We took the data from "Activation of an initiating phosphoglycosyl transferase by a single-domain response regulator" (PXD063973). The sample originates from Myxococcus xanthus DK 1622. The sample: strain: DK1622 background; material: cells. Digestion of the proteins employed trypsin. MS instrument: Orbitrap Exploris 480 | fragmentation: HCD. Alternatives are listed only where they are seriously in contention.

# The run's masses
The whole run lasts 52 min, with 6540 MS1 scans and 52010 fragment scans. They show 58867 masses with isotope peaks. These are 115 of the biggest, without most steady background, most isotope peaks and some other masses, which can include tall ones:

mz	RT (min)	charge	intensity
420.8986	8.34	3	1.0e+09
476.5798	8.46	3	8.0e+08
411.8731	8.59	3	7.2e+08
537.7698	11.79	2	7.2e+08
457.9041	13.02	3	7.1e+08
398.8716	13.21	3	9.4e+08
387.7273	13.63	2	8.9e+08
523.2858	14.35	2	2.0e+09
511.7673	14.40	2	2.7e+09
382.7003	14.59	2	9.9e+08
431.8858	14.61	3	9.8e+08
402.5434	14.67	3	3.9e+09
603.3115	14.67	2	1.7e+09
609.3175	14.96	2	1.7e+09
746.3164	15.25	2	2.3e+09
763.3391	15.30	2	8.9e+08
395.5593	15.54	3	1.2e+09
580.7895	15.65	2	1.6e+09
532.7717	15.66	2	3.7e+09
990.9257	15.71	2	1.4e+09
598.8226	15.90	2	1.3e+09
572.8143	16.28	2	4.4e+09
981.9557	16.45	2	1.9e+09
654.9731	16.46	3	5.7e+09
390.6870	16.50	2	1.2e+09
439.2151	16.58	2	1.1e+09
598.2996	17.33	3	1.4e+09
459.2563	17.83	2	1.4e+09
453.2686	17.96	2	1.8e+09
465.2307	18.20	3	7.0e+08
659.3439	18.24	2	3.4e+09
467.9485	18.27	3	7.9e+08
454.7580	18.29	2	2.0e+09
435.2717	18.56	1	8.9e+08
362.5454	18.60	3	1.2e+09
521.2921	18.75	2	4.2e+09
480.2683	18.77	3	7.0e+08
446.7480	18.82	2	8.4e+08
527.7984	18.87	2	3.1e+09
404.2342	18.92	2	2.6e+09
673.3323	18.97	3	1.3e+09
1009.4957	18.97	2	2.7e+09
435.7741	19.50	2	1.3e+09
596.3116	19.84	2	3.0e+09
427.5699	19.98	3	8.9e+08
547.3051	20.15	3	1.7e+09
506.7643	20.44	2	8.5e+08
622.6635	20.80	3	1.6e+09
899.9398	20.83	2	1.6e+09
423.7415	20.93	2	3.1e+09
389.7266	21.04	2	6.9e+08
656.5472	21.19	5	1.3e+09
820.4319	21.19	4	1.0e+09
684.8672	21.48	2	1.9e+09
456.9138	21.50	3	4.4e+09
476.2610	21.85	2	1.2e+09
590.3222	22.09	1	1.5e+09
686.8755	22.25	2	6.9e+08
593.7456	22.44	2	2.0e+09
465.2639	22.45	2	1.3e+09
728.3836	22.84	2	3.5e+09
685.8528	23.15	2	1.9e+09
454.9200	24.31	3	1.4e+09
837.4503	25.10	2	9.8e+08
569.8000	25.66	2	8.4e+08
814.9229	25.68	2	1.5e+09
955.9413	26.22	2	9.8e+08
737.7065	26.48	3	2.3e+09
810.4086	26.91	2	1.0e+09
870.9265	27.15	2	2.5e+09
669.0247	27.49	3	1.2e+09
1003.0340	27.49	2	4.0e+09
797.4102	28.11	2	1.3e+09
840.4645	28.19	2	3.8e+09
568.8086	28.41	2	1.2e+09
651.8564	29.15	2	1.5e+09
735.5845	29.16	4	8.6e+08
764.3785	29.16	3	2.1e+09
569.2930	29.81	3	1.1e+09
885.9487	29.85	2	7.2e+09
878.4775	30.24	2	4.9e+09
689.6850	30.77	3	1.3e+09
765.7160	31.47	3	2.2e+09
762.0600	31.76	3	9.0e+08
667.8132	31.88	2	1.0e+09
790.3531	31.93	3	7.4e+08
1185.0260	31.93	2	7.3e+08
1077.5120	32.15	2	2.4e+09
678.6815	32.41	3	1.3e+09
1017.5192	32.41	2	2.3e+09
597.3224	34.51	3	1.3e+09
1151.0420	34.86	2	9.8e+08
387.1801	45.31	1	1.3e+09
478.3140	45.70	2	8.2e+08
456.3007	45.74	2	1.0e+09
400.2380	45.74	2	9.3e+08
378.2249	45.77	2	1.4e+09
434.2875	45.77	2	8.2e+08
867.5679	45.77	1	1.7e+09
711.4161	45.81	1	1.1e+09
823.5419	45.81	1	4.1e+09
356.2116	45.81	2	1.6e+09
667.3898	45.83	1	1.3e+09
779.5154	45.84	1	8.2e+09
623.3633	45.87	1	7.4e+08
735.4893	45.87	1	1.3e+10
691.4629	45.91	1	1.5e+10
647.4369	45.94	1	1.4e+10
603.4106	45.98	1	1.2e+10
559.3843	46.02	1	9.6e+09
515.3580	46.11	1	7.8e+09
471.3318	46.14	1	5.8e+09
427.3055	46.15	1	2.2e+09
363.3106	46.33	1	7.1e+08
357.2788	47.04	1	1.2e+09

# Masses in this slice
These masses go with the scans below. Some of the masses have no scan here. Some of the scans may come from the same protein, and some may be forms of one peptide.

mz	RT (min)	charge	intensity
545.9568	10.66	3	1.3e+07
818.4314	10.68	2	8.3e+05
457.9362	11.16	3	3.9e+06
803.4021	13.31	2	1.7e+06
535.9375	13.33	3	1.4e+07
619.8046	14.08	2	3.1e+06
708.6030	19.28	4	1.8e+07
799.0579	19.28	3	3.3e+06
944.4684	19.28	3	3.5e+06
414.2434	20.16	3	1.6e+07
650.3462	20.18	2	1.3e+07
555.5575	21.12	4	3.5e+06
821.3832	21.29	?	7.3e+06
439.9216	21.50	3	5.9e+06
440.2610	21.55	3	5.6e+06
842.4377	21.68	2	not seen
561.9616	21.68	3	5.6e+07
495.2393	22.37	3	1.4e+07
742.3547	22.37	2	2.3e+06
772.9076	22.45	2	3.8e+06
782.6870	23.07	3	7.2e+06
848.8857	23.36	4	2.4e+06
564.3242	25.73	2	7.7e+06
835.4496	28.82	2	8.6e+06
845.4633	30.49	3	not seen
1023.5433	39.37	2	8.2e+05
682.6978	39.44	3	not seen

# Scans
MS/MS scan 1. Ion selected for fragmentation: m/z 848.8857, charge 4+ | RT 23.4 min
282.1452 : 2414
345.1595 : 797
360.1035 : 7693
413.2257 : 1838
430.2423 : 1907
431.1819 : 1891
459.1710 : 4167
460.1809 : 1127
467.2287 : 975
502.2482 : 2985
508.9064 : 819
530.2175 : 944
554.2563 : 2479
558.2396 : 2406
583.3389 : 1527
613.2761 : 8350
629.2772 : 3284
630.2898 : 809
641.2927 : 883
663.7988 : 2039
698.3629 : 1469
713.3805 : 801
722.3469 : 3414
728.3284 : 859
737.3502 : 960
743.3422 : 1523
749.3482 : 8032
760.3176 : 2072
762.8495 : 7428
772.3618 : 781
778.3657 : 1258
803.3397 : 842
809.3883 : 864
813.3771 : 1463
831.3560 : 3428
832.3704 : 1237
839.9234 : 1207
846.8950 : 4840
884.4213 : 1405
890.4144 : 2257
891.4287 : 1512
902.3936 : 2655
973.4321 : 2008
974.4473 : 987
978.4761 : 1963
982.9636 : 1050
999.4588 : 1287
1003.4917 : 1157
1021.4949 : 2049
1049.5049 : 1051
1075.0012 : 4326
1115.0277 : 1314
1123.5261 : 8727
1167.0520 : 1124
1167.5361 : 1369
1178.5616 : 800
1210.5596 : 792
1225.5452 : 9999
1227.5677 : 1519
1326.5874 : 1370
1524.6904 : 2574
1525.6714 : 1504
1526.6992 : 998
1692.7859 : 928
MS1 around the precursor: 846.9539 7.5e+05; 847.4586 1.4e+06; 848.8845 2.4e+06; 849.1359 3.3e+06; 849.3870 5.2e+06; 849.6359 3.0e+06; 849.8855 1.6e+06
Candidate: DEDVVAMAAASSPPSGGASPAPTTPEDADDAVHTR
Estimated confidence: confident, 99%
Peak labels: y3 413.2257, y5 583.3389, y6 698.3629, y7 813.3771, y8 884.4213, y9 999.4588, y11 1225.5452, y11²⁺ 613.2761, y12 1326.5874, y12²⁺ 663.7988, y14 1524.6904, y14²⁺ 762.8495, y14³⁺ 508.9064, y16 1692.7859, y16²⁺ 846.8950, y17²⁺ 890.4144, y20²⁺ 982.9636, y22²⁺ 1075.0012, y23²⁺ 1123.5261, y23³⁺ 749.3482, y24³⁺ 778.3657, y25²⁺ 1210.5596, b3 360.1035, b4 459.1710, b5 558.2396, b6 629.2772, b7 760.3176, b8 831.3560, b9 902.3936, b10 973.4321, y20-NH3²⁺ 974.4473, internal SPP 282.1452, internal AMAA 345.1595, internal PPSGGA 467.2287

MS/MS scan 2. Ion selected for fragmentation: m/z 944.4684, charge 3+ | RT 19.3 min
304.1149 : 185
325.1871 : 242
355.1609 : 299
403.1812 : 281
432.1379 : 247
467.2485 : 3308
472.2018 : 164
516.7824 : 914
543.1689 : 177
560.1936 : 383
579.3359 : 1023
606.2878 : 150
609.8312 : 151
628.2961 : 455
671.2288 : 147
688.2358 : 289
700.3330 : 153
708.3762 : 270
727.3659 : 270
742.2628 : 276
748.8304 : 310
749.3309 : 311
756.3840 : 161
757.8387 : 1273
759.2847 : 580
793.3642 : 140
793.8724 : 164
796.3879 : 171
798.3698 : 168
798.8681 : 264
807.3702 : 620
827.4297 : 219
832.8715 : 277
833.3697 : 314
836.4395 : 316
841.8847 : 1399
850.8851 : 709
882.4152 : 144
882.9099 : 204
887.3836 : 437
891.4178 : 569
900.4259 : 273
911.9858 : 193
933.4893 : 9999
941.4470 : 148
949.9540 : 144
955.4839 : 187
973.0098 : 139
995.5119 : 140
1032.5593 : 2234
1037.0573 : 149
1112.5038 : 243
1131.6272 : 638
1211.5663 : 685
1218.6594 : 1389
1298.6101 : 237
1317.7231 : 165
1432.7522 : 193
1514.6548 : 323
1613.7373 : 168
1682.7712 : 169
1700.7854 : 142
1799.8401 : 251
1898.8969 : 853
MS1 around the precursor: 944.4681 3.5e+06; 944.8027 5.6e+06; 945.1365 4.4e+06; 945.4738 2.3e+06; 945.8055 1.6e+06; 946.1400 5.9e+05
Candidate: DSNDGAQAKPQVSTDVSVVPQEPHVAR
Estimated confidence: confident, 99%
Peak labels: y5 579.3359, y6 708.3762, y7 836.4395, y8 933.4893, y8²⁺ 467.2485, y9 1032.5593, y9²⁺ 516.7824, y10 1131.6272, y11 1218.6594, y11²⁺ 609.8312, y12 1317.7231, y13 1432.7522, y18²⁺ 973.0098, y19²⁺ 1037.0573, b4 432.1379, b6 560.1936, b8 759.2847, b9 887.3836, b11 1112.5038, b12 1211.5663, b12²⁺ 606.2878, b13 1298.6101, b14²⁺ 700.3330, b15 1514.6548, b15²⁺ 757.8387, b16 1613.7373, b16²⁺ 807.3702, b17 1700.7854, b17²⁺ 850.8851, b18 1799.8401, b18²⁺ 900.4259, b19 1898.8969, b19²⁺ 949.9540, b6-NH3 543.1689, b7-NH3 671.2288, b8-NH3 742.2628, b15-H2O²⁺ 748.8304, b15-NH3²⁺ 749.3309, b16-H2O²⁺ 798.3698, b16-NH3²⁺ 798.8681, b17-H2O 1682.7712, b17-H2O²⁺ 841.8847, b18-H2O²⁺ 891.4178, b19-NH3²⁺ 941.4470, internal STD 304.1149, internal PQV 325.1871, internal PQE 355.1609, internal VSTD 403.1812, internal PQVSTD 628.2961

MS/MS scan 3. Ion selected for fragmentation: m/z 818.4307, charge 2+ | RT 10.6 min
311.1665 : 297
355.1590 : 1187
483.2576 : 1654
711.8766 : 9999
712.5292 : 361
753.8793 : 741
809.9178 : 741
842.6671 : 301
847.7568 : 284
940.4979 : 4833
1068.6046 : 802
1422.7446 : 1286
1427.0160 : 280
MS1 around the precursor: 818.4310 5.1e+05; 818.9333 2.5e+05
Candidate: NVPQEKPAANVNAGAR
Estimated confidence: fairly confident, 90%
Peak labels: y10 940.4979, y14 1422.7446, y14²⁺ 711.8766, precursor-NH3²⁺ 809.9178, internal PQE 355.1590, internal PQEK 483.2576

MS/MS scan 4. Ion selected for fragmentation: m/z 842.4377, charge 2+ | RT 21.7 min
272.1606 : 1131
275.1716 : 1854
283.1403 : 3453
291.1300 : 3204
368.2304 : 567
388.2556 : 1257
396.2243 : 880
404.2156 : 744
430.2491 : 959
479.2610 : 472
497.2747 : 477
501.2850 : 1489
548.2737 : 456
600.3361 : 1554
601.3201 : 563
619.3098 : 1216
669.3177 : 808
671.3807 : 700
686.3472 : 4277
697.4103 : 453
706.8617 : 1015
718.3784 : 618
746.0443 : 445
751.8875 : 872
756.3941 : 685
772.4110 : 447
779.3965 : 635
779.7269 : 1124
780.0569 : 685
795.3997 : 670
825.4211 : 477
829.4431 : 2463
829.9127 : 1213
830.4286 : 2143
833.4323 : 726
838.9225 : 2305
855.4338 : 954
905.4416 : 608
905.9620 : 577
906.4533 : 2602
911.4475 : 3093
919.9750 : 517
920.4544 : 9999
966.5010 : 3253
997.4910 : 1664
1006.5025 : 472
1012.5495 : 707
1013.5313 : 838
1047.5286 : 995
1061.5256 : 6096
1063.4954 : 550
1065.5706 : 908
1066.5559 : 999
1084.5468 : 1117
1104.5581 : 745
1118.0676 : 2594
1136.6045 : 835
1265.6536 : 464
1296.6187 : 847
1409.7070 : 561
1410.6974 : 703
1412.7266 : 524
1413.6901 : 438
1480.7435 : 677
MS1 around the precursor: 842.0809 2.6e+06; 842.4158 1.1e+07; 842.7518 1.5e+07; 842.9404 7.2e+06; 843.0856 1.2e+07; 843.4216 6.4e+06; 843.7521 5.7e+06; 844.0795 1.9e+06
Candidate: TAVFEAVHGTAPDIAGK
Estimated confidence: confident, 99%
Peak labels: y3 275.1716, y4 388.2556, y6 600.3361, y9 829.4431, y10 966.5010, y11 1065.5706, y12 1136.6045, y13 1265.6536, y14 1412.7266, y14²⁺ 706.8617, y15²⁺ 756.3941, b3 272.1606, b5 548.2737, b6 619.3098, b7 718.3784, b8 855.4338, b11 1084.5468, b13 1296.6187, b14 1409.7070, b15 1480.7435, precursor-H2O²⁺ 833.4323

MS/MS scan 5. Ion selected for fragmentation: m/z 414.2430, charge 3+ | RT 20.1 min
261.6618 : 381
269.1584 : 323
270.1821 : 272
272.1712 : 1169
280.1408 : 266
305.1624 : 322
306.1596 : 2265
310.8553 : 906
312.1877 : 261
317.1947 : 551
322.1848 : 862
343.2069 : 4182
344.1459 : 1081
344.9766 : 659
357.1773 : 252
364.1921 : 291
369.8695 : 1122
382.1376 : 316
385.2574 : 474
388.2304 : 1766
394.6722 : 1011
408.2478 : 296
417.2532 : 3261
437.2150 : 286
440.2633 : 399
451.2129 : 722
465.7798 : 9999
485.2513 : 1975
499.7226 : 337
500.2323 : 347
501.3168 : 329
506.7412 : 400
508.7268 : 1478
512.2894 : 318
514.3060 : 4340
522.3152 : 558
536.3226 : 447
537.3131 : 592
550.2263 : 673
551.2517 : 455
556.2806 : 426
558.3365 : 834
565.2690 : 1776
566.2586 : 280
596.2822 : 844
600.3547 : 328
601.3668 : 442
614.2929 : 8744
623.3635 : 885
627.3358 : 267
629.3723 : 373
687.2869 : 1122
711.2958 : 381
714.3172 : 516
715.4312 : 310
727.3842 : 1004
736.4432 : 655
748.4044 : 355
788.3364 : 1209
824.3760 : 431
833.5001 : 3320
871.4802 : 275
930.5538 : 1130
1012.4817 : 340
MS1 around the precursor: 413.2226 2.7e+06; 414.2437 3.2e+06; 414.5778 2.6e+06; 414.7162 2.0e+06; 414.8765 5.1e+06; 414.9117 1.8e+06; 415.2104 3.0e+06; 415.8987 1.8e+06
Candidate: VNPPPLTHLPR
Estimated confidence: confident, 99%
Peak labels: y2 272.1712, y3 385.2574, y4 522.3152, y4²⁺ 261.6618, y5 623.3635, y5²⁺ 312.1877, y6 736.4432, y7 833.5001, y7²⁺ 417.2532, y8 930.5538, y8²⁺ 465.7798, y8³⁺ 310.8553, y9²⁺ 514.3060, y9³⁺ 343.2069, b6-H2O 600.3547

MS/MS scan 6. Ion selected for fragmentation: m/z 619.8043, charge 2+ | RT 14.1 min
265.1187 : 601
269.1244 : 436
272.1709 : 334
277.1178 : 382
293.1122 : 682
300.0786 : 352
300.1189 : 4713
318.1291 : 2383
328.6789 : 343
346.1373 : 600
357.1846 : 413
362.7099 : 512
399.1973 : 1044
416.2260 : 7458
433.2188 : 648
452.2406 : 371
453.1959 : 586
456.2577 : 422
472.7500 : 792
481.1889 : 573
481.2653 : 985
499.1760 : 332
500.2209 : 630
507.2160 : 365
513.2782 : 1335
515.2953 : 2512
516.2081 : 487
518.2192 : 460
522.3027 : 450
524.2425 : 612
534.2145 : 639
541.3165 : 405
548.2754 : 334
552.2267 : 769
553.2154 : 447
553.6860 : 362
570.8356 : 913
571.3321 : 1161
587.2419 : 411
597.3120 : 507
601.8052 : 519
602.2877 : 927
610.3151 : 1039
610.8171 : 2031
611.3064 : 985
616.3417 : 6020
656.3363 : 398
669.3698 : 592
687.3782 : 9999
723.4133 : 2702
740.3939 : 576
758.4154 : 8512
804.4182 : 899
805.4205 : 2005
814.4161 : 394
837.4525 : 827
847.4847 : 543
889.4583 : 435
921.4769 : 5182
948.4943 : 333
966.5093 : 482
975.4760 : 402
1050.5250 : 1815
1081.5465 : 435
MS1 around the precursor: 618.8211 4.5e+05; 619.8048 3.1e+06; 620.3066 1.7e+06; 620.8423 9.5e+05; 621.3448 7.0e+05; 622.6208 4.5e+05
Candidate: STEYAATVPSGR
Estimated confidence: confident, 99%
Peak labels: y4 416.2260, y5 515.2953, y6 616.3417, y7 687.3782, y8 758.4154, y9 921.4769, y10 1050.5250, b3 318.1291, b4 481.1889, b5 552.2267, y4-NH3 399.1973, y7-H2O 669.3698, y9-H2O²⁺ 452.2406, b3-H2O 300.1189, b5-H2O 534.2145, a4 453.1959, internal EY-CO 265.1187, internal EY 293.1122

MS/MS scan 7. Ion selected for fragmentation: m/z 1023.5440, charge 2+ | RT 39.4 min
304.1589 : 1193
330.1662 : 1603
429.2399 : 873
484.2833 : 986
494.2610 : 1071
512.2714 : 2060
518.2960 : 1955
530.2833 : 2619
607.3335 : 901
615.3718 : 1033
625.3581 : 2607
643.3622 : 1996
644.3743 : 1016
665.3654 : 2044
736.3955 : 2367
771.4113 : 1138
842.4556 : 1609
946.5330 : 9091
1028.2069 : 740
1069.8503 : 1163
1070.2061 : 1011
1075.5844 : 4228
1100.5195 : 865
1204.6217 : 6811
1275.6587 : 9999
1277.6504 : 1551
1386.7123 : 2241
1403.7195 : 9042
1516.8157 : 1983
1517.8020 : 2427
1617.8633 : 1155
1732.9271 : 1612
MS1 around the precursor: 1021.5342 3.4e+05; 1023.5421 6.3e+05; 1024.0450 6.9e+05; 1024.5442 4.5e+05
Candidate: SLLDTLQAEEPIAFTLER
Estimated confidence: confident, 99%
Peak labels: y2 304.1589, y4 518.2960, y5 665.3654, y6 736.3955, y8 946.5330, y9 1075.5844, y10 1204.6217, y11 1275.6587, y12 1403.7195, y13 1516.8157, y14 1617.8633, b4 429.2399, b5 530.2833, b6 643.3622, b7 771.4113, b8 842.4556, y12-NH3 1386.7123, b5-H2O 512.2714, b6-H2O 625.3581, a6 615.3718, internal LDT 330.1662

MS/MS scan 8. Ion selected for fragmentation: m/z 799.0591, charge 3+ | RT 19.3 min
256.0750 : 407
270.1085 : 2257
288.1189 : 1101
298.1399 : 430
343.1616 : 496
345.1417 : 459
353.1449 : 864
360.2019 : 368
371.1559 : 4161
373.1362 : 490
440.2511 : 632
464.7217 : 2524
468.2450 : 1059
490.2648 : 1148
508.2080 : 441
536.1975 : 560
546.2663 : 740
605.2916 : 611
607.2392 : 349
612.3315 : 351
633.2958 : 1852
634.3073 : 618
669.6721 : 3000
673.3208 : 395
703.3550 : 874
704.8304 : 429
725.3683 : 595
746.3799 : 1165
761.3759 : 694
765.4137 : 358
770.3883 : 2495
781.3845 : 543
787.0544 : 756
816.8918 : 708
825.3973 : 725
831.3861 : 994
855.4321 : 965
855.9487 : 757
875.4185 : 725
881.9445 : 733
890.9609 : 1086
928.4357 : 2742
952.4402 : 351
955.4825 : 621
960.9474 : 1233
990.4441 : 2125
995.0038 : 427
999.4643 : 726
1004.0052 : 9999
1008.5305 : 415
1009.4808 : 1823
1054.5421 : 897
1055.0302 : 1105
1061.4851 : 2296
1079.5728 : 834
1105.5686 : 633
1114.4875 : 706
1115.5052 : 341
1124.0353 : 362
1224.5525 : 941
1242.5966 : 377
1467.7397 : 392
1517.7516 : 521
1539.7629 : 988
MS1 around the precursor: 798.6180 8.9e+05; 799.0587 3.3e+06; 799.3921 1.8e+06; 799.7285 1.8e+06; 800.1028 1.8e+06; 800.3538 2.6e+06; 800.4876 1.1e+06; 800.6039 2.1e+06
Candidate: DATTPEAGLPTVKDAPPEN(deam)GGAASK
Estimated confidence: confident, 98%
Peak labels: y6 490.2648, y7 605.2916, y9 831.3861, y10 928.4357, y10²⁺ 464.7217, y11 999.4643, y12 1114.4875, y13 1242.5966, y16 1539.7629, y16²⁺ 770.3883, y18²⁺ 855.4321, y19²⁺ 890.9609, y20²⁺ 955.4825, y21²⁺ 1004.0052, y22²⁺ 1054.5421, y22³⁺ 703.3550, b3 288.1189, b15 1467.7397, y16-H2O²⁺ 761.3759, y19-H2O²⁺ 881.9445, y21-H2O²⁺ 995.0038, b3-H2O 270.1085, b4-H2O 371.1559, b15-H2O²⁺ 725.3683, internal PEA 298.1399, internal PEAGL 468.2450, internal PTVKDA 612.3315

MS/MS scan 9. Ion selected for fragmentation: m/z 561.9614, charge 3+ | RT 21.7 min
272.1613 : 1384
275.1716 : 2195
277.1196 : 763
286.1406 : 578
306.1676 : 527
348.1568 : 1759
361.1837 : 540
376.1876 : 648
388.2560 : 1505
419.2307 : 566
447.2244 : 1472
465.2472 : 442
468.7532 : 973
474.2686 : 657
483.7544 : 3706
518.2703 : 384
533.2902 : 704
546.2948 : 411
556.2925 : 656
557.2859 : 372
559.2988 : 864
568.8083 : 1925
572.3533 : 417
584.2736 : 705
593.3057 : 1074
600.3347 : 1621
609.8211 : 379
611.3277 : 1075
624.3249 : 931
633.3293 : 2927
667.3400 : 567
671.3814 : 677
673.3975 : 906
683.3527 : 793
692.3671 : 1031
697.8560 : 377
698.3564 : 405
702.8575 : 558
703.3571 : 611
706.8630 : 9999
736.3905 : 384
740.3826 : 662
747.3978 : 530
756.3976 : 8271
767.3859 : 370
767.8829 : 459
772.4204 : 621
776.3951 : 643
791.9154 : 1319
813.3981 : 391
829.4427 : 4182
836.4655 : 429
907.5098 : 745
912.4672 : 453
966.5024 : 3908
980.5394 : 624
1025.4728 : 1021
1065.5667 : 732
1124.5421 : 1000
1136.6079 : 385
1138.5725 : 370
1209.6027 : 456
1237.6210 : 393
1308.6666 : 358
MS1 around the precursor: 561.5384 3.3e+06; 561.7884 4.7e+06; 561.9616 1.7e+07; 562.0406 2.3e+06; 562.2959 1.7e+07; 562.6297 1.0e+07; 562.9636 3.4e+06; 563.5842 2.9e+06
Same neutral mass as scan 4, in a different charge state and at about the same time. Shared peaks include scan 4's y4, y6, y9, y10, y11, y12, y14²⁺ and y15²⁺.
Candidate: TAVFEAVHGTAPDIAGK
Estimated confidence: confident, 99%
Peak labels: y3 275.1716, y4 388.2560, y6 600.3347, y8 772.4204, y9 829.4427, y10 966.5024, y10²⁺ 483.7544, y11 1065.5667, y11²⁺ 533.2902, y12 1136.6079, y12²⁺ 568.8083, y13²⁺ 633.3293, y14²⁺ 706.8630, y15²⁺ 756.3976, y16²⁺ 791.9154, b3 272.1613, b4 419.2307, b9 912.4672, y13-H2O²⁺ 624.3249, y14-H2O²⁺ 697.8560, y14-NH3²⁺ 698.3564, y15-H2O²⁺ 747.3978, precursor-NH3³⁺ 556.2925, internal FE 277.1196, internal FEA 348.1568, internal VFE 376.1876, internal AVFE 447.2244
Probable second peptide in the scan: HVEVQVFADTHGNVVHLGER (4+), giving y3 361.1837, b4 465.2472, y4 474.2686, b5 593.3057, y5 611.3277

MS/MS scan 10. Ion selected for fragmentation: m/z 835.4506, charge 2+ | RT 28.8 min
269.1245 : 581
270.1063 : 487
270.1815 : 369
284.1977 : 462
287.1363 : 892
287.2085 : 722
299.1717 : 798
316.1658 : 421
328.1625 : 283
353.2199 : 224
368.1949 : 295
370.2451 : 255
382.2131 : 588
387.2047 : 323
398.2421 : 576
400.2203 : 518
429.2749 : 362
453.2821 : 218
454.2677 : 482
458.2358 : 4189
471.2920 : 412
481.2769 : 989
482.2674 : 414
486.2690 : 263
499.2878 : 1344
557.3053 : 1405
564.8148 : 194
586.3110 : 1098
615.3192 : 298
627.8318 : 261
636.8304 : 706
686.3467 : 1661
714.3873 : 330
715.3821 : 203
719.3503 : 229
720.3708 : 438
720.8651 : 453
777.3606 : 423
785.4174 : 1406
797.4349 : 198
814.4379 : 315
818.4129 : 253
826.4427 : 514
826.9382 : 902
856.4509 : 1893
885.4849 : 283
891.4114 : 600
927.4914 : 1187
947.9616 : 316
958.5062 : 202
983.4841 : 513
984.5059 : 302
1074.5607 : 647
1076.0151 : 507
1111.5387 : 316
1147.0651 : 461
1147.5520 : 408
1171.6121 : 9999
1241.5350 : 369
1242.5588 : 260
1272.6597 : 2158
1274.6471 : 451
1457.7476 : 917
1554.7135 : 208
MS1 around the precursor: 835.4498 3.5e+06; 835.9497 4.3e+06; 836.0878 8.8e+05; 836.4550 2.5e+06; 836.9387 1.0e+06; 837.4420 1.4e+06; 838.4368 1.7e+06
Candidate: VLGQTPFAAVEVPEGR
Estimated confidence: confident, 99%
Peak labels: y4 458.2358, y5 557.3053, y6 686.3467, y7 785.4174, y8 856.4509, y9 927.4914, y10 1074.5607, y11 1171.6121, y11²⁺ 586.3110, y12 1272.6597, y12²⁺ 636.8304, y14 1457.7476, b3 270.1815, b4 398.2421, b5 499.2878, b9 885.4849, y12-H2O²⁺ 627.8318, y14-H2O²⁺ 720.3708, y14-NH3²⁺ 720.8651, b5-H2O 481.2769, a4 370.2451, a5 471.2920, precursor-H2O²⁺ 826.4427, precursor-NH3²⁺ 826.9382, internal GQT-H2O 269.1245, internal GQT 287.1363, internal LGQ 299.1717, internal PFA 316.1658, internal PFAA 387.2047, internal LGQT 400.2203, internal PFAAV 486.2690

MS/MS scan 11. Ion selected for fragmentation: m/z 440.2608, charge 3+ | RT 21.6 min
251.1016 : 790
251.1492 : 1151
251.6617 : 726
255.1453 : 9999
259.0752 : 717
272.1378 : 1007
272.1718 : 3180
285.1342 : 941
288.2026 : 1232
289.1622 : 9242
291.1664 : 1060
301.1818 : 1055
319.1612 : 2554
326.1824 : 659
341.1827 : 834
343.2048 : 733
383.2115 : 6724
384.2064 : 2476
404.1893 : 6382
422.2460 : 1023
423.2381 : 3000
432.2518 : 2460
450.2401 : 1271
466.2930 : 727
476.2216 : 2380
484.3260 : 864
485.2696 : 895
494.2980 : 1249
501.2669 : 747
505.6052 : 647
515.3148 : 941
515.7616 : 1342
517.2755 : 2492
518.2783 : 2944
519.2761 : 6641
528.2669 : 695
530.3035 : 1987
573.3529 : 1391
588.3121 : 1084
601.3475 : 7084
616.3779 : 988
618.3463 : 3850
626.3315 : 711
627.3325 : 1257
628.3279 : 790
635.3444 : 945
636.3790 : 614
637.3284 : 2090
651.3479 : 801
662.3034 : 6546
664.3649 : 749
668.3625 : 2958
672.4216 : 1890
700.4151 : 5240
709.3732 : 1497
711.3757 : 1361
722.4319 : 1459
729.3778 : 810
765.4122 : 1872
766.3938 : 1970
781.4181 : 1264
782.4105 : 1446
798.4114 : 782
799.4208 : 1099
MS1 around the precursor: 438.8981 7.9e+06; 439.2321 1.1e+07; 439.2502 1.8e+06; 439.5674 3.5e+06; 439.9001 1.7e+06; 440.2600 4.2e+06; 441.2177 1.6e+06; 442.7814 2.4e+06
Candidate: IRPYAVVSLDGK picked at isotope +1
Estimated confidence: fairly confident, 90%
Peak labels: y3 319.1612, y4 432.2518, y5 519.2761, y6 618.3463, b4 530.3035, b5 601.3475, b5²⁺ 301.1818, b6 700.4151, y5-H2O 501.2669, a5 573.3529, a6 672.4216

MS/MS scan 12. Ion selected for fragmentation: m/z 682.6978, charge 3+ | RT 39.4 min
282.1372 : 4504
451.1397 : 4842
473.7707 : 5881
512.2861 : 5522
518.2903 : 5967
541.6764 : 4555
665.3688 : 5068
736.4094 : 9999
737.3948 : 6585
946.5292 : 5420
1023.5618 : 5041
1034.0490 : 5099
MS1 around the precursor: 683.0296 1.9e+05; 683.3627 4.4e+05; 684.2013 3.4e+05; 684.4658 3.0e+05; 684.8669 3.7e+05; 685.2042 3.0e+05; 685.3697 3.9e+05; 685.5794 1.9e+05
The same neutral mass as scan 7, at another charge and at about the same time. Recurring here: that scan's y4, y5, y6 and y8.
Candidate: SLLDTLQAEEPIAFTLER
Estimated confidence: tentative, 60%
Competing matches: another sequence or form (tentative, 40%)
Peak labels: y4 518.2903, y5 665.3688, y6 736.4094, y8 946.5292, y8²⁺ 473.7707

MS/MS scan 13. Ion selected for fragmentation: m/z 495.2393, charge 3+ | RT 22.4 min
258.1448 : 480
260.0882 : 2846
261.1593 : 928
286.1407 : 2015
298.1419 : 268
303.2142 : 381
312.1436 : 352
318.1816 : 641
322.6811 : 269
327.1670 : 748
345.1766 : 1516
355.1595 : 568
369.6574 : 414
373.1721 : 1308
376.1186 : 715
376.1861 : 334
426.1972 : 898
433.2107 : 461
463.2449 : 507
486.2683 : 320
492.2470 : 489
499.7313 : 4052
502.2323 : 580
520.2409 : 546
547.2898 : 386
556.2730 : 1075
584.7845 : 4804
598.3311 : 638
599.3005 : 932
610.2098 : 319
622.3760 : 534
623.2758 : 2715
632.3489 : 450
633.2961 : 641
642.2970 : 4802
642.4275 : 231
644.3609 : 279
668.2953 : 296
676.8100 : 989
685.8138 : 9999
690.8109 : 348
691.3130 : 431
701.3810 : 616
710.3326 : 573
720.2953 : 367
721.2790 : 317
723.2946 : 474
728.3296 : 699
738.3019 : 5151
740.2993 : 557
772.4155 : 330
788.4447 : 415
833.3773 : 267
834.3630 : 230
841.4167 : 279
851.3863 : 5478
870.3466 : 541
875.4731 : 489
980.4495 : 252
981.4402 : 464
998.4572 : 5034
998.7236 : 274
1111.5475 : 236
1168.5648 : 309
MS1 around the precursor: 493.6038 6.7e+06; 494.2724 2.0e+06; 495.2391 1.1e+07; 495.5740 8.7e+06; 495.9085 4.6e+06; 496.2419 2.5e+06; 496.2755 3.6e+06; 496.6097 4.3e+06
Candidate: LSDGLFLDC(cam)C(cam)RK
Estimated confidence: confident, 99%
Peak labels: y2 303.2142, y3 463.2449, y4 623.2758, y4²⁺ 312.1436, y5 738.3019, y5²⁺ 369.6574, y6 851.3863, y6²⁺ 426.1972, y7 998.4572, y7²⁺ 499.7313, y8 1111.5475, y8²⁺ 556.2730, y9 1168.5648, y9²⁺ 584.7845, y10²⁺ 642.2970, y11²⁺ 685.8138, b4 373.1721, y5-H2O 720.2953, y5-NH3 721.2790, y6-H2O 833.3773, y6-NH3 834.3630, y7-H2O 980.4495, y10-H2O²⁺ 633.2961, y11-H2O²⁺ 676.8100, b3-H2O 298.1419, b4-H2O 355.1595, a4 345.1766, internal SDG 260.0882, internal LF 261.1593, internal DGL 286.1407, internal GLF 318.1816, internal FLD 376.1861, internal DGLF 433.2107

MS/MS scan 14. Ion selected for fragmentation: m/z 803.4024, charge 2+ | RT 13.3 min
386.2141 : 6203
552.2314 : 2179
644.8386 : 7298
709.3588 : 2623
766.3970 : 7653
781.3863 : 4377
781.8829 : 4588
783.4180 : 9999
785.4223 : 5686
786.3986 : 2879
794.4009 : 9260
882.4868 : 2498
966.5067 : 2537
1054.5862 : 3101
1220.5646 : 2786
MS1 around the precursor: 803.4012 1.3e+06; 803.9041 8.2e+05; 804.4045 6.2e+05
Compared with scan 6, the neutral mass is about 367.20 Da heavier. The peaks in common include scan 6's b5. Moved by the same mass: scan 6's y4 to 783.4180 (y8 here), y5 to 882.4868 (y9 here).
Candidate: STEYAATVPSGRPGGR
Estimated confidence: fairly confident, 90%
Peak labels: y4 386.2141, y8 783.4180, y9 882.4868, y13²⁺ 644.8386, y14²⁺ 709.3588, b5 552.2314, y8-NH3 766.3970, y10-NH3 966.5067, precursor-H2O²⁺ 794.4009

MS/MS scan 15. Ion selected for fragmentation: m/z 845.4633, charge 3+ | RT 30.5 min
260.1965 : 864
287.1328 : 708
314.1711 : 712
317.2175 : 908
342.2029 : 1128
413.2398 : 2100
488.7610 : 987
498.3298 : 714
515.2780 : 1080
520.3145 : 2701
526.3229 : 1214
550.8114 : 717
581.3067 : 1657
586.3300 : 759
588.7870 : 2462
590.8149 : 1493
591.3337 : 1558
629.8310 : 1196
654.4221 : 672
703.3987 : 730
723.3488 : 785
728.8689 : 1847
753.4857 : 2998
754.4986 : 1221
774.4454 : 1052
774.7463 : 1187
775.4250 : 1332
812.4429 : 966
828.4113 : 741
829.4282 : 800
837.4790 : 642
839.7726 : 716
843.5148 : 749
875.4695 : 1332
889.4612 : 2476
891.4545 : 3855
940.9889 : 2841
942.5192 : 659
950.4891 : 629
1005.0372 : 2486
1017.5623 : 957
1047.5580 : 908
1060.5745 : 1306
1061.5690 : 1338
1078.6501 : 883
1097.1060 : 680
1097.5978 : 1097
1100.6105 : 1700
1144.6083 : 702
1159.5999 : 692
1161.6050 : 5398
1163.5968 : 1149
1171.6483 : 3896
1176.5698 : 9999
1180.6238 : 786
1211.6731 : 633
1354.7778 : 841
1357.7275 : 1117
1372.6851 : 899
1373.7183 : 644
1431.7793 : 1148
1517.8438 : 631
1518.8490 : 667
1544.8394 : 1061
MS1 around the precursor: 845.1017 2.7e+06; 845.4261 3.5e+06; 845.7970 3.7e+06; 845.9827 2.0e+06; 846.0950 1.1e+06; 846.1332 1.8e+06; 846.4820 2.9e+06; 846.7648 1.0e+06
Candidate: VLEALKVPLDFEYKDAGTEVVAK
Estimated confidence: confident, 99%
Peak labels: y3 317.2175, y7 703.3987, y8 774.4454, y9 889.4612, y10 1017.5623, y11 1180.6238, y11²⁺ 590.8149, y13²⁺ 728.8689, y16²⁺ 891.4545, y17²⁺ 940.9889, y18²⁺ 1005.0372, y19²⁺ 1061.5690, y20²⁺ 1097.1060, y21²⁺ 1161.6050, y21³⁺ 774.7463, y22³⁺ 812.4429, b3 342.2029, b4 413.2398, b5 526.3229, b6 654.4221, b7 753.4857, b10 1078.6501, b12 1354.7778, b13 1517.8438, y11-NH3 1163.5968, a5 498.3298, internal LEA 314.1711, b13 13C 1518.8490
Probable second peptide in the scan: FRVVELVQEAPYLK (2+), giving y2 260.1965, y4 520.3145, b7 843.5148, b9 1100.6105, b10 1171.6483, b13 1544.8394

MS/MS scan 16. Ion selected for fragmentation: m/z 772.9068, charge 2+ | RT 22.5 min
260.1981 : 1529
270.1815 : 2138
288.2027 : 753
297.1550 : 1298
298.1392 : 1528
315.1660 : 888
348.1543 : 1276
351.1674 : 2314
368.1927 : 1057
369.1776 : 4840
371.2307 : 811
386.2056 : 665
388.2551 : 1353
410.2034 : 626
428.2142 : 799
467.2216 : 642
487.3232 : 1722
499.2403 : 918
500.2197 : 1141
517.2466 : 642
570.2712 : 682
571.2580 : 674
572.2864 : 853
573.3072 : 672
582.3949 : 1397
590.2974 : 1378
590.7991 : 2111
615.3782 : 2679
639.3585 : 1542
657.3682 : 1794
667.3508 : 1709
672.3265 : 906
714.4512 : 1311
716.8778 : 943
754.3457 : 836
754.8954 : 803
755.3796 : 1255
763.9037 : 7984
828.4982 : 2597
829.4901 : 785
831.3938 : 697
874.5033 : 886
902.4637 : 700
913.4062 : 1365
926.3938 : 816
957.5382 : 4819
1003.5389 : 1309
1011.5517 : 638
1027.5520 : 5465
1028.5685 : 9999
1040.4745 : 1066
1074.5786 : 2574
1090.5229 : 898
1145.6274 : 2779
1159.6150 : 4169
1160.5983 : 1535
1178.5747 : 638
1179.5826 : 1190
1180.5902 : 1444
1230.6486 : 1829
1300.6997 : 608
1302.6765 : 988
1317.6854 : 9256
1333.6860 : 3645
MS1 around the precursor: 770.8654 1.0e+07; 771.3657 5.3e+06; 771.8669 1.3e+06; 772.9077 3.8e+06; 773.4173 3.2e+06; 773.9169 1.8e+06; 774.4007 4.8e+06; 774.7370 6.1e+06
Candidate: QVSAMAENVQVQLK
Estimated confidence: confident, 99%
Peak labels: y2 260.1981, y3 388.2551, y4 487.3232, y5 615.3782, y6 714.4512, y7 828.4982, y8 957.5382, y9 1028.5685, y10 1159.6150, y11 1230.6486, y12 1317.6854, b3 315.1660, b4 386.2056, b5 517.2466, y3-NH3 371.2307, y9-NH3 1011.5517, b3-H2O 297.1550, b3-NH3 298.1392, b4-H2O 368.1927, b4-NH3 369.1776, b5-H2O 499.2403, b5-NH3 500.2197, b6-H2O 570.2712, b6-NH3 571.2580, b9-NH3 913.4062, b10-H2O 1040.4745, precursor-H2O²⁺ 763.9037

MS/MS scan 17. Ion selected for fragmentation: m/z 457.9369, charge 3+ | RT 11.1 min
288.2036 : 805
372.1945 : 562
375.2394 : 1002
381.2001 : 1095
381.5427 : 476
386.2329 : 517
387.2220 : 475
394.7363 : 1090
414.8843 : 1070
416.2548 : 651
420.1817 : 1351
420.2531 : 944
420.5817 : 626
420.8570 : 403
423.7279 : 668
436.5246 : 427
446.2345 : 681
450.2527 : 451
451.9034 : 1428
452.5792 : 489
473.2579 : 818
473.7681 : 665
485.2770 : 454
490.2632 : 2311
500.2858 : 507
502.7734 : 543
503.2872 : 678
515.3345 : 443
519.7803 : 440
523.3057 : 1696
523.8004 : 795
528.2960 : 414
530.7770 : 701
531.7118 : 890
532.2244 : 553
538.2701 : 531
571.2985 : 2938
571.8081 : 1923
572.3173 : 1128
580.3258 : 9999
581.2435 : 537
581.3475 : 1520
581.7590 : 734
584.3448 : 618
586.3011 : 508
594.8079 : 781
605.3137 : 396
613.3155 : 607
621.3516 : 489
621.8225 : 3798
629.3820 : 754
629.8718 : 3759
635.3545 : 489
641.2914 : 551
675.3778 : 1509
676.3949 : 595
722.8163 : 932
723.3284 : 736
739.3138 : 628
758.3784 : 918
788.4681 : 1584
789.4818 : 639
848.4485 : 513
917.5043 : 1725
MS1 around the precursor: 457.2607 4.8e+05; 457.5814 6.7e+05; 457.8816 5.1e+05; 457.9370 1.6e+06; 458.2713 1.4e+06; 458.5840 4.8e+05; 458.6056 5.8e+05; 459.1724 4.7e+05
Candidate: LVNKELGKDVTR
Estimated confidence: confident, 99%
Peak labels: y3 375.2394, y4 490.2632, y6 675.3778, y7 788.4681, y7²⁺ 394.7363, y8 917.5043, y9²⁺ 523.3057, y10²⁺ 580.3258, y10³⁺ 387.2220, y11²⁺ 629.8718, b5 584.3448, y8-H2O²⁺ 450.2527, y10-NH3²⁺ 571.8081, y11-NH3²⁺ 621.3516, internal NKEL 485.2770

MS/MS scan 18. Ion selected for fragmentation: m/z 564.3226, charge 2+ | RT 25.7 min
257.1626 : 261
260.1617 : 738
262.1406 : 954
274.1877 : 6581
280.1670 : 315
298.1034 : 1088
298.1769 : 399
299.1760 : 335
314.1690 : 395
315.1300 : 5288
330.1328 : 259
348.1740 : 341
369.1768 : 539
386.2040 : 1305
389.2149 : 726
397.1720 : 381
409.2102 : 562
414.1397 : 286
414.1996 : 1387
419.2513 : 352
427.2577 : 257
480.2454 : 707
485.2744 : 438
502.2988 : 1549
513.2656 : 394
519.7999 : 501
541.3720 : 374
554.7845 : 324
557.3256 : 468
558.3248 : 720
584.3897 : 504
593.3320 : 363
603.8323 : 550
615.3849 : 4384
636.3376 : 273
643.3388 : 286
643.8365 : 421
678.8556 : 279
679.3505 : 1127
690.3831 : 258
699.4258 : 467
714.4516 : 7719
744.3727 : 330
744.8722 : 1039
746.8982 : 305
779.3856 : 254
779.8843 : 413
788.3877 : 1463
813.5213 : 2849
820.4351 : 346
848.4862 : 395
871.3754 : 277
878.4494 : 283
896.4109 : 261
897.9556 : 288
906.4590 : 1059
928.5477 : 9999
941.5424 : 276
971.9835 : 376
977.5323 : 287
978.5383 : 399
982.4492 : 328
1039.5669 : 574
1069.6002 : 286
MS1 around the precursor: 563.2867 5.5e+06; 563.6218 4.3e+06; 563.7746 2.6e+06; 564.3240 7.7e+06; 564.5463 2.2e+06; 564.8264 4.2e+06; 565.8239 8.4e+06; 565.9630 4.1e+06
Candidate: AQDVVILDVR
Estimated confidence: confident, 99%
Peak labels: y2 274.1877, y3 389.2149, y4 502.2988, y5 615.3849, y6 714.4516, y7 813.5213, y8 928.5477, b3 315.1300, b4 414.1996, b5 513.2656, y2-NH3 257.1626, y4-NH3 485.2744, y9-H2O²⁺ 519.7999, b3-NH3 298.1034, b4-NH3 397.1720, a4 386.2040, internal DVV 314.1690, internal DVVI 427.2577

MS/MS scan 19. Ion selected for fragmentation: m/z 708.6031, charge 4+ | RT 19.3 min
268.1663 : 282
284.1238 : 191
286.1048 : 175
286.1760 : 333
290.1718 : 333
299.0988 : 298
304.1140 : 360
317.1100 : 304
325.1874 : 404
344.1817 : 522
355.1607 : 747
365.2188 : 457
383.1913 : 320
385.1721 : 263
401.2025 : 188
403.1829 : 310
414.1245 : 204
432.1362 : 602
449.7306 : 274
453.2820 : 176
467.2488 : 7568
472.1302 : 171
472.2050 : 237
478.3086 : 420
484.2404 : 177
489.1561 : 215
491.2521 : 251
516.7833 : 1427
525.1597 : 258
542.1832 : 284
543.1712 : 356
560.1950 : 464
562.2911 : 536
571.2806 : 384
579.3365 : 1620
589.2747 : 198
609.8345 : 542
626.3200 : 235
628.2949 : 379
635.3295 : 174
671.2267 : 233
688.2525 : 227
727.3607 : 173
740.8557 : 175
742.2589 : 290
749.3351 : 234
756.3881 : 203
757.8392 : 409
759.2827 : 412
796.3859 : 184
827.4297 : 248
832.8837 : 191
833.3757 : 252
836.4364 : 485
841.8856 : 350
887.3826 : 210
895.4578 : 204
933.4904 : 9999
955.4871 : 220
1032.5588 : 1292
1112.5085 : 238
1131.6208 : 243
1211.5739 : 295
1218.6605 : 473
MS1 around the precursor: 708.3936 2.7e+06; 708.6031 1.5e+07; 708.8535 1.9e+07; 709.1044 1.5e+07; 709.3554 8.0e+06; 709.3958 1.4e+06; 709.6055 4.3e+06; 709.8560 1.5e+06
The same neutral mass as scan 2, in a different charge state and at about the same time. Shared peaks include that scan's y7, y8, y8²⁺, y9, y9²⁺, y10, y11 and y11²⁺.
Candidate: DSNDGAQAKPQVSTDVSVVPQEPHVAR
Estimated confidence: confident, 99%
Peak labels: y5 579.3365, y5²⁺ 290.1718, y7 836.4364, y8 933.4904, y8²⁺ 467.2488, y9 1032.5588, y9²⁺ 516.7833, y10 1131.6208, y11 1218.6605, y11²⁺ 609.8345, b3 317.1100, b4 432.1362, b5 489.1561, b6 560.1950, b7 688.2525, b9 887.3826, b12 1211.5739, b15²⁺ 757.8392, b3-H2O 299.0988, b4-H2O 414.1245, b5-NH3 472.1302, b6-H2O 542.1832, b6-NH3 543.1712, b7-NH3 671.2267, b8-NH3 742.2589, b17-H2O²⁺ 841.8856, internal VSV-H2O 268.1663, internal STD-H2O 286.1048, internal VSV 286.1760, internal STD 304.1140, internal PQV 325.1874, internal PQE 355.1607, internal DVSV 401.2025, internal VSTD 403.1829, internal KPQV 453.2820, internal PQEPH 589.2747, internal PQVSTD 628.2949

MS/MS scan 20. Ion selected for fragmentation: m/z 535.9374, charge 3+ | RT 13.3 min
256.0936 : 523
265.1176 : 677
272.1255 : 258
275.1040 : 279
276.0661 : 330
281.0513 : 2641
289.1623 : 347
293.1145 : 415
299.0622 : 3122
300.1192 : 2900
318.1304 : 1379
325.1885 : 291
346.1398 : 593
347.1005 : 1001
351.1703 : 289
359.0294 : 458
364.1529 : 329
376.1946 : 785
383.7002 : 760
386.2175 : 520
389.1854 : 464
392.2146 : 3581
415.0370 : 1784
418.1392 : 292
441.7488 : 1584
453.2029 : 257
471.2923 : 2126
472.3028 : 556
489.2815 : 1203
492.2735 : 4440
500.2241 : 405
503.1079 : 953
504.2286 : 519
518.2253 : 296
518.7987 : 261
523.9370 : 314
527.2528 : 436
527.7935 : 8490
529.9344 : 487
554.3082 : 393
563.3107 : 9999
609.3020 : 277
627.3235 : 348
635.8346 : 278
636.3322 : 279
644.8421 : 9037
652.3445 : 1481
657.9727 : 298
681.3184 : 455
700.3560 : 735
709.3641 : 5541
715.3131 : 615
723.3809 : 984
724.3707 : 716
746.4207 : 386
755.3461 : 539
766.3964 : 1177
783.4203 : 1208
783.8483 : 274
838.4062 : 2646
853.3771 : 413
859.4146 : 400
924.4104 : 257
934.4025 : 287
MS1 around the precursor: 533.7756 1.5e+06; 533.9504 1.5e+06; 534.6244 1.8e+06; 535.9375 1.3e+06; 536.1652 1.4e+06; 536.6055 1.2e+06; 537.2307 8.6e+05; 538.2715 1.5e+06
The same neutral mass as scan 14, at another charge and at about the same time. Shared peaks include scan 14's y4, y8, y13²⁺ and y14²⁺.
Candidate: STEYAATVPSGRPGGR
Estimated confidence: confident, 99%
Peak labels: y3 289.1623, y4 386.2175, y8 783.4203, y8²⁺ 392.2146, y9²⁺ 441.7488, y10²⁺ 492.2735, y11²⁺ 527.7935, y12²⁺ 563.3107, y13²⁺ 644.8421, y14²⁺ 709.3641, b3 318.1304, y8-NH3 766.3964, y8-NH3²⁺ 383.7002, y12-H2O²⁺ 554.3082, y13-H2O²⁺ 635.8346, y13-NH3²⁺ 636.3322, y14-H2O²⁺ 700.3560, b3-H2O 300.1192, precursor-H2O³⁺ 529.9344, internal EY-CO 265.1176, internal EY-H2O 275.1040, internal EY 293.1145, internal EYA-H2O 346.1398, internal EYA 364.1529
Probable second peptide in the scan: AC(cam)DAYLSGGR (2+), giving b3 347.1005, y4 376.1946, b4 418.1392, y5 489.2815, y6 652.3445, y7 723.3809, y8 838.4062

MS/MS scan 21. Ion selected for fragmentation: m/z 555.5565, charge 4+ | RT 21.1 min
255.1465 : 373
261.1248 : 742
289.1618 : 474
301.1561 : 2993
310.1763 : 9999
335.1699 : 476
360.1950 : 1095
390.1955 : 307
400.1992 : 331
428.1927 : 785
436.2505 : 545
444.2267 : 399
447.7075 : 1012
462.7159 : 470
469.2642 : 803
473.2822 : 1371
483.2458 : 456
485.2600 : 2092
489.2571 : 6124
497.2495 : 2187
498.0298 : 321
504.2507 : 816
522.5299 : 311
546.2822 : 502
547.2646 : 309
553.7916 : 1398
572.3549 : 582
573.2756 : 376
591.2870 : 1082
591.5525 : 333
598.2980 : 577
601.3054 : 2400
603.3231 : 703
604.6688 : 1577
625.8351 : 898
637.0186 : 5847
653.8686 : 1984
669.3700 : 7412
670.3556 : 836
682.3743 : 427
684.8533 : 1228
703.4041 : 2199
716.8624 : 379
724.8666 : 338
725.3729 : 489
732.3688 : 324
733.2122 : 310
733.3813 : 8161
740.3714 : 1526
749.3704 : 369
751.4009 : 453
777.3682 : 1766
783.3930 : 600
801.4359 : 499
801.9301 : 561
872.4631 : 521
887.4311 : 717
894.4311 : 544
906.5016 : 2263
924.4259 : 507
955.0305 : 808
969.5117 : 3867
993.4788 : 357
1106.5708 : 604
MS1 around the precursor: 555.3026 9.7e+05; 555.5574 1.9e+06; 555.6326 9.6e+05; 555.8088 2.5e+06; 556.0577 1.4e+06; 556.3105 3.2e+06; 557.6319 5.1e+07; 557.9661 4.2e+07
Compared with scan 5, this peptide measures about 978.49 Da heavier. Shifted by that mass, divided by the ion's charge: that scan's y5²⁺ to 801.4359 (y15²⁺ here), y7²⁺ to 906.5016 (y17²⁺ here), y8²⁺ to 955.0305 (y18²⁺ here), y8³⁺ to 637.0186 (y18³⁺ here), y9³⁺ to 669.3700 (y19³⁺ here).
Candidate: VNPPPLTHLPREPAVPSQGGR
Estimated confidence: fairly confident, 90%
Peak labels: y3 289.1618, y5 504.2507, y6 601.3054, y6²⁺ 301.1561, y12²⁺ 625.8351, y13²⁺ 682.3743, y15²⁺ 801.4359, y17²⁺ 906.5016, y17³⁺ 604.6688, y18²⁺ 955.0305, y18³⁺ 637.0186, y19³⁺ 669.3700, y4-NH3 400.1992
Probable second peptide in the scan: VVPYVHPGQDVLANR (3+), giving y4 473.2822, y5 572.3549, y8 872.4631, y9 969.5117, y10 1106.5708

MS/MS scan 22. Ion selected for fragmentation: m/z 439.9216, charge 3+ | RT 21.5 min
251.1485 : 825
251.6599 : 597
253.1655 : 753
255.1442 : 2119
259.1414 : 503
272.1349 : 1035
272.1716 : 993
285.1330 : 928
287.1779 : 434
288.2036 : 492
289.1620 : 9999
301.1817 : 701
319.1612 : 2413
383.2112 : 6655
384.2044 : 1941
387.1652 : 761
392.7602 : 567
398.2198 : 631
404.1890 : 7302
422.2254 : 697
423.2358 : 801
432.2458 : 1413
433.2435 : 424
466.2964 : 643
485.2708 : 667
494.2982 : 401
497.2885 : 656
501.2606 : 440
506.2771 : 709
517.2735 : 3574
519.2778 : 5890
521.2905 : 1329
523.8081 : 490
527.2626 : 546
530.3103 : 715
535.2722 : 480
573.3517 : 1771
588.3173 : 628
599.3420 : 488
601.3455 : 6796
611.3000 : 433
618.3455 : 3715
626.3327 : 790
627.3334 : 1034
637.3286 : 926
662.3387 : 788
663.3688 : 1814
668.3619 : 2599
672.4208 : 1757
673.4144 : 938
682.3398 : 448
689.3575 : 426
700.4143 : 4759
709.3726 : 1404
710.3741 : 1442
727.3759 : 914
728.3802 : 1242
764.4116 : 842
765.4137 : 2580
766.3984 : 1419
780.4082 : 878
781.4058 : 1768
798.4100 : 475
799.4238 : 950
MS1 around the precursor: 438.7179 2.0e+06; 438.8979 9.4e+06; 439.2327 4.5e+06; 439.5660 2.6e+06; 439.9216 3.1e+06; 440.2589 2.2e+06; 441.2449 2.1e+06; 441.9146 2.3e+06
Candidate: IRPYAVVSLDGK
Estimated confidence: confident, 99%
Peak labels: y3 319.1612, y4 432.2458, y5 519.2778, y6 618.3455, b4 530.3103, b5 601.3455, b6 700.4143, b2-NH3 253.1655, a5 573.3517, a6 672.4208, internal YAVV 433.2435
Probable second peptide in the scan: VFHIETALNNR (3+), giving y2 289.1620, b3 384.2044, b4 497.2885, b5 626.3327, b6 727.3759, b7 798.4100

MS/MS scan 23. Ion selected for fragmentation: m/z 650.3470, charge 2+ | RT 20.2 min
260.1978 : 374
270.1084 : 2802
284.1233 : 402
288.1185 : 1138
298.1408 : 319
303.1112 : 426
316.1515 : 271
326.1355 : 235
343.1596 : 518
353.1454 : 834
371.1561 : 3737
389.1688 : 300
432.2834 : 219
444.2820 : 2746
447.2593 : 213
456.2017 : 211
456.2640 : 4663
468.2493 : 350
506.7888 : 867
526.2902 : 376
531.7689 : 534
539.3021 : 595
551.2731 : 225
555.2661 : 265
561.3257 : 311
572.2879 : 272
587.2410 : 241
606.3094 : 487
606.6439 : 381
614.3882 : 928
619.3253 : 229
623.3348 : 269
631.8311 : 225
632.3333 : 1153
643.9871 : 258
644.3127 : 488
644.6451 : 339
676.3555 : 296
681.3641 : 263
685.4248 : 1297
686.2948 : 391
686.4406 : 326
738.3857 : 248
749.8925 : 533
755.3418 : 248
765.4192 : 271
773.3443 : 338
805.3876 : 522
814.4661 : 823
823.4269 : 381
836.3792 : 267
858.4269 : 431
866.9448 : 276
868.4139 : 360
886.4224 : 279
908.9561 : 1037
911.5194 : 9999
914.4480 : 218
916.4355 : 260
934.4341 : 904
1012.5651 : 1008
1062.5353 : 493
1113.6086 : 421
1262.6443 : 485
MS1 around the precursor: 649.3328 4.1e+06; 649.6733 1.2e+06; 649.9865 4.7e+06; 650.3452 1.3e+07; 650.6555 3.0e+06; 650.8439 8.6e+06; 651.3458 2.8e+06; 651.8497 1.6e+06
Against scan 8, the neutral mass is about 1095.48 Da lighter. Shared peaks include that scan's b3. Moved by the same mass, divided by the ion's charge: scan 8's y16 to 444.2820 (y4 here), y21²⁺ to 456.2640 (y9²⁺ here).
Candidate: DATTPEAGLPTVK
Estimated confidence: fairly confident, 90%
Peak labels: y4 444.2820, y6 614.3882, y7 685.4248, y8 814.4661, y9 911.5194, y9²⁺ 456.2640, y10 1012.5651, y10²⁺ 506.7888, y11 1113.6086, b3 288.1185, b4 389.1688, b7 686.2948, y9-H2O²⁺ 447.2593, b3-H2O 270.1084, b4-H2O 371.1561, internal PEA 298.1408
Probable second peptide in the scan: MGNFHVSIKEEDEATLK (3+), giving y2 260.1978, b3 303.1112, y4 432.2834, y5 561.3257, b5 587.2410, y6 676.3555, b7 773.3443, b8 886.4224, y8 934.4341, y9 1062.5353, y11 1262.6443

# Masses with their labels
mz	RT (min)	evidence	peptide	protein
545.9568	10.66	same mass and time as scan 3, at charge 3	NVPQEKPAANVNAGAR	pkn6
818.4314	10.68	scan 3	NVPQEKPAANVNAGAR	pkn6
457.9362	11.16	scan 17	LVNKELGKDVTR	pkn6
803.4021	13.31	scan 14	STEYAATVPSGRPGGR	pkn6
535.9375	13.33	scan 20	STEYAATVPSGRPGGR	pkn6
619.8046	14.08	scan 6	STEYAATVPSGR	pkn6
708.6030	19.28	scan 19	DSNDGAQAKPQVSTDVSVVPQEPHVAR	pkn6
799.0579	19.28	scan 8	DATTPEAGLPTVKDAPPEN(deam)GGAASK	pkn6
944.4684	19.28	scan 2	DSNDGAQAKPQVSTDVSVVPQEPHVAR	pkn6
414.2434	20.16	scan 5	VNPPPLTHLPR	pkn6
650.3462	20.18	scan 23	DATTPEAGLPTVK	pkn6
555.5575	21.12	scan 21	VNPPPLTHLPREPAVPSQGGR	pkn6
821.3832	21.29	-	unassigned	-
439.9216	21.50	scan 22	IRPYAVVSLDGK	pkn6
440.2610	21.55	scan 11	IRPYAVVSLDGK picked at isotope +1	pkn6
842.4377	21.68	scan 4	TAVFEAVHGTAPDIAGK	Isocitrate dehydrogenase, NAD-dependent (Q1CYR1)
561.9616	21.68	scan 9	TAVFEAVHGTAPDIAGK	Isocitrate dehydrogenase, NAD-dependent (Q1CYR1)
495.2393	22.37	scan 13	LSDGLFLDC(cam)C(cam)RK	Isocitrate dehydrogenase, NAD-dependent (Q1CYR1)
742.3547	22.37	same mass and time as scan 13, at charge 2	LSDGLFLDC(cam)C(cam)RK	Isocitrate dehydrogenase, NAD-dependent (Q1CYR1)
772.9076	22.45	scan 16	QVSAMAENVQVQLK	rsfS
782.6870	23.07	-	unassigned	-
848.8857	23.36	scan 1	DEDVVAMAAASSPPSGGASPAPTTPEDADDAVHTR	pkn6
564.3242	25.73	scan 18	AQDVVILDVR	rsfS
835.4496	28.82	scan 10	VLGQTPFAAVEVPEGR	pkn6
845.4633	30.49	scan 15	VLEALKVPLDFEYKDAGTEVVAK	Isocitrate dehydrogenase, NAD-dependent (Q1CYR1)
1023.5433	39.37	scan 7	SLLDTLQAEEPIAFTLER	Uncharacterized protein (Q1D093)
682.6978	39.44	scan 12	SLLDTLQAEEPIAFTLER (uncertain)	Uncharacterized protein (Q1D093), if the peptide is right

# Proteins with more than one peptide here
- Scans 1, 2, 3, 5, 6, 8, 10, 11, 14, 17, 19, 20, 21, 22 and 23: 12 peptides of Serine/threonine-protein kinase pkn6 (pkn6, P54738). These scans cover residues 432-482, 514-602, 648-675 and 680-691 of its 710 residues.
- Scans 4, 9, 13 and 15: 3 peptides of Isocitrate dehydrogenase, NAD-dependent (MXAN_6337, Q1CYR1). These scans cover residues 26-48, 179-190 and 255-271 of its 334 residues.
- Scans 16 and 18: 2 peptides of Ribosomal silencing factor RsfS (rsfS, Q1DCX4). These scans cover residues 25-34 and 53-66 of its 121 residues.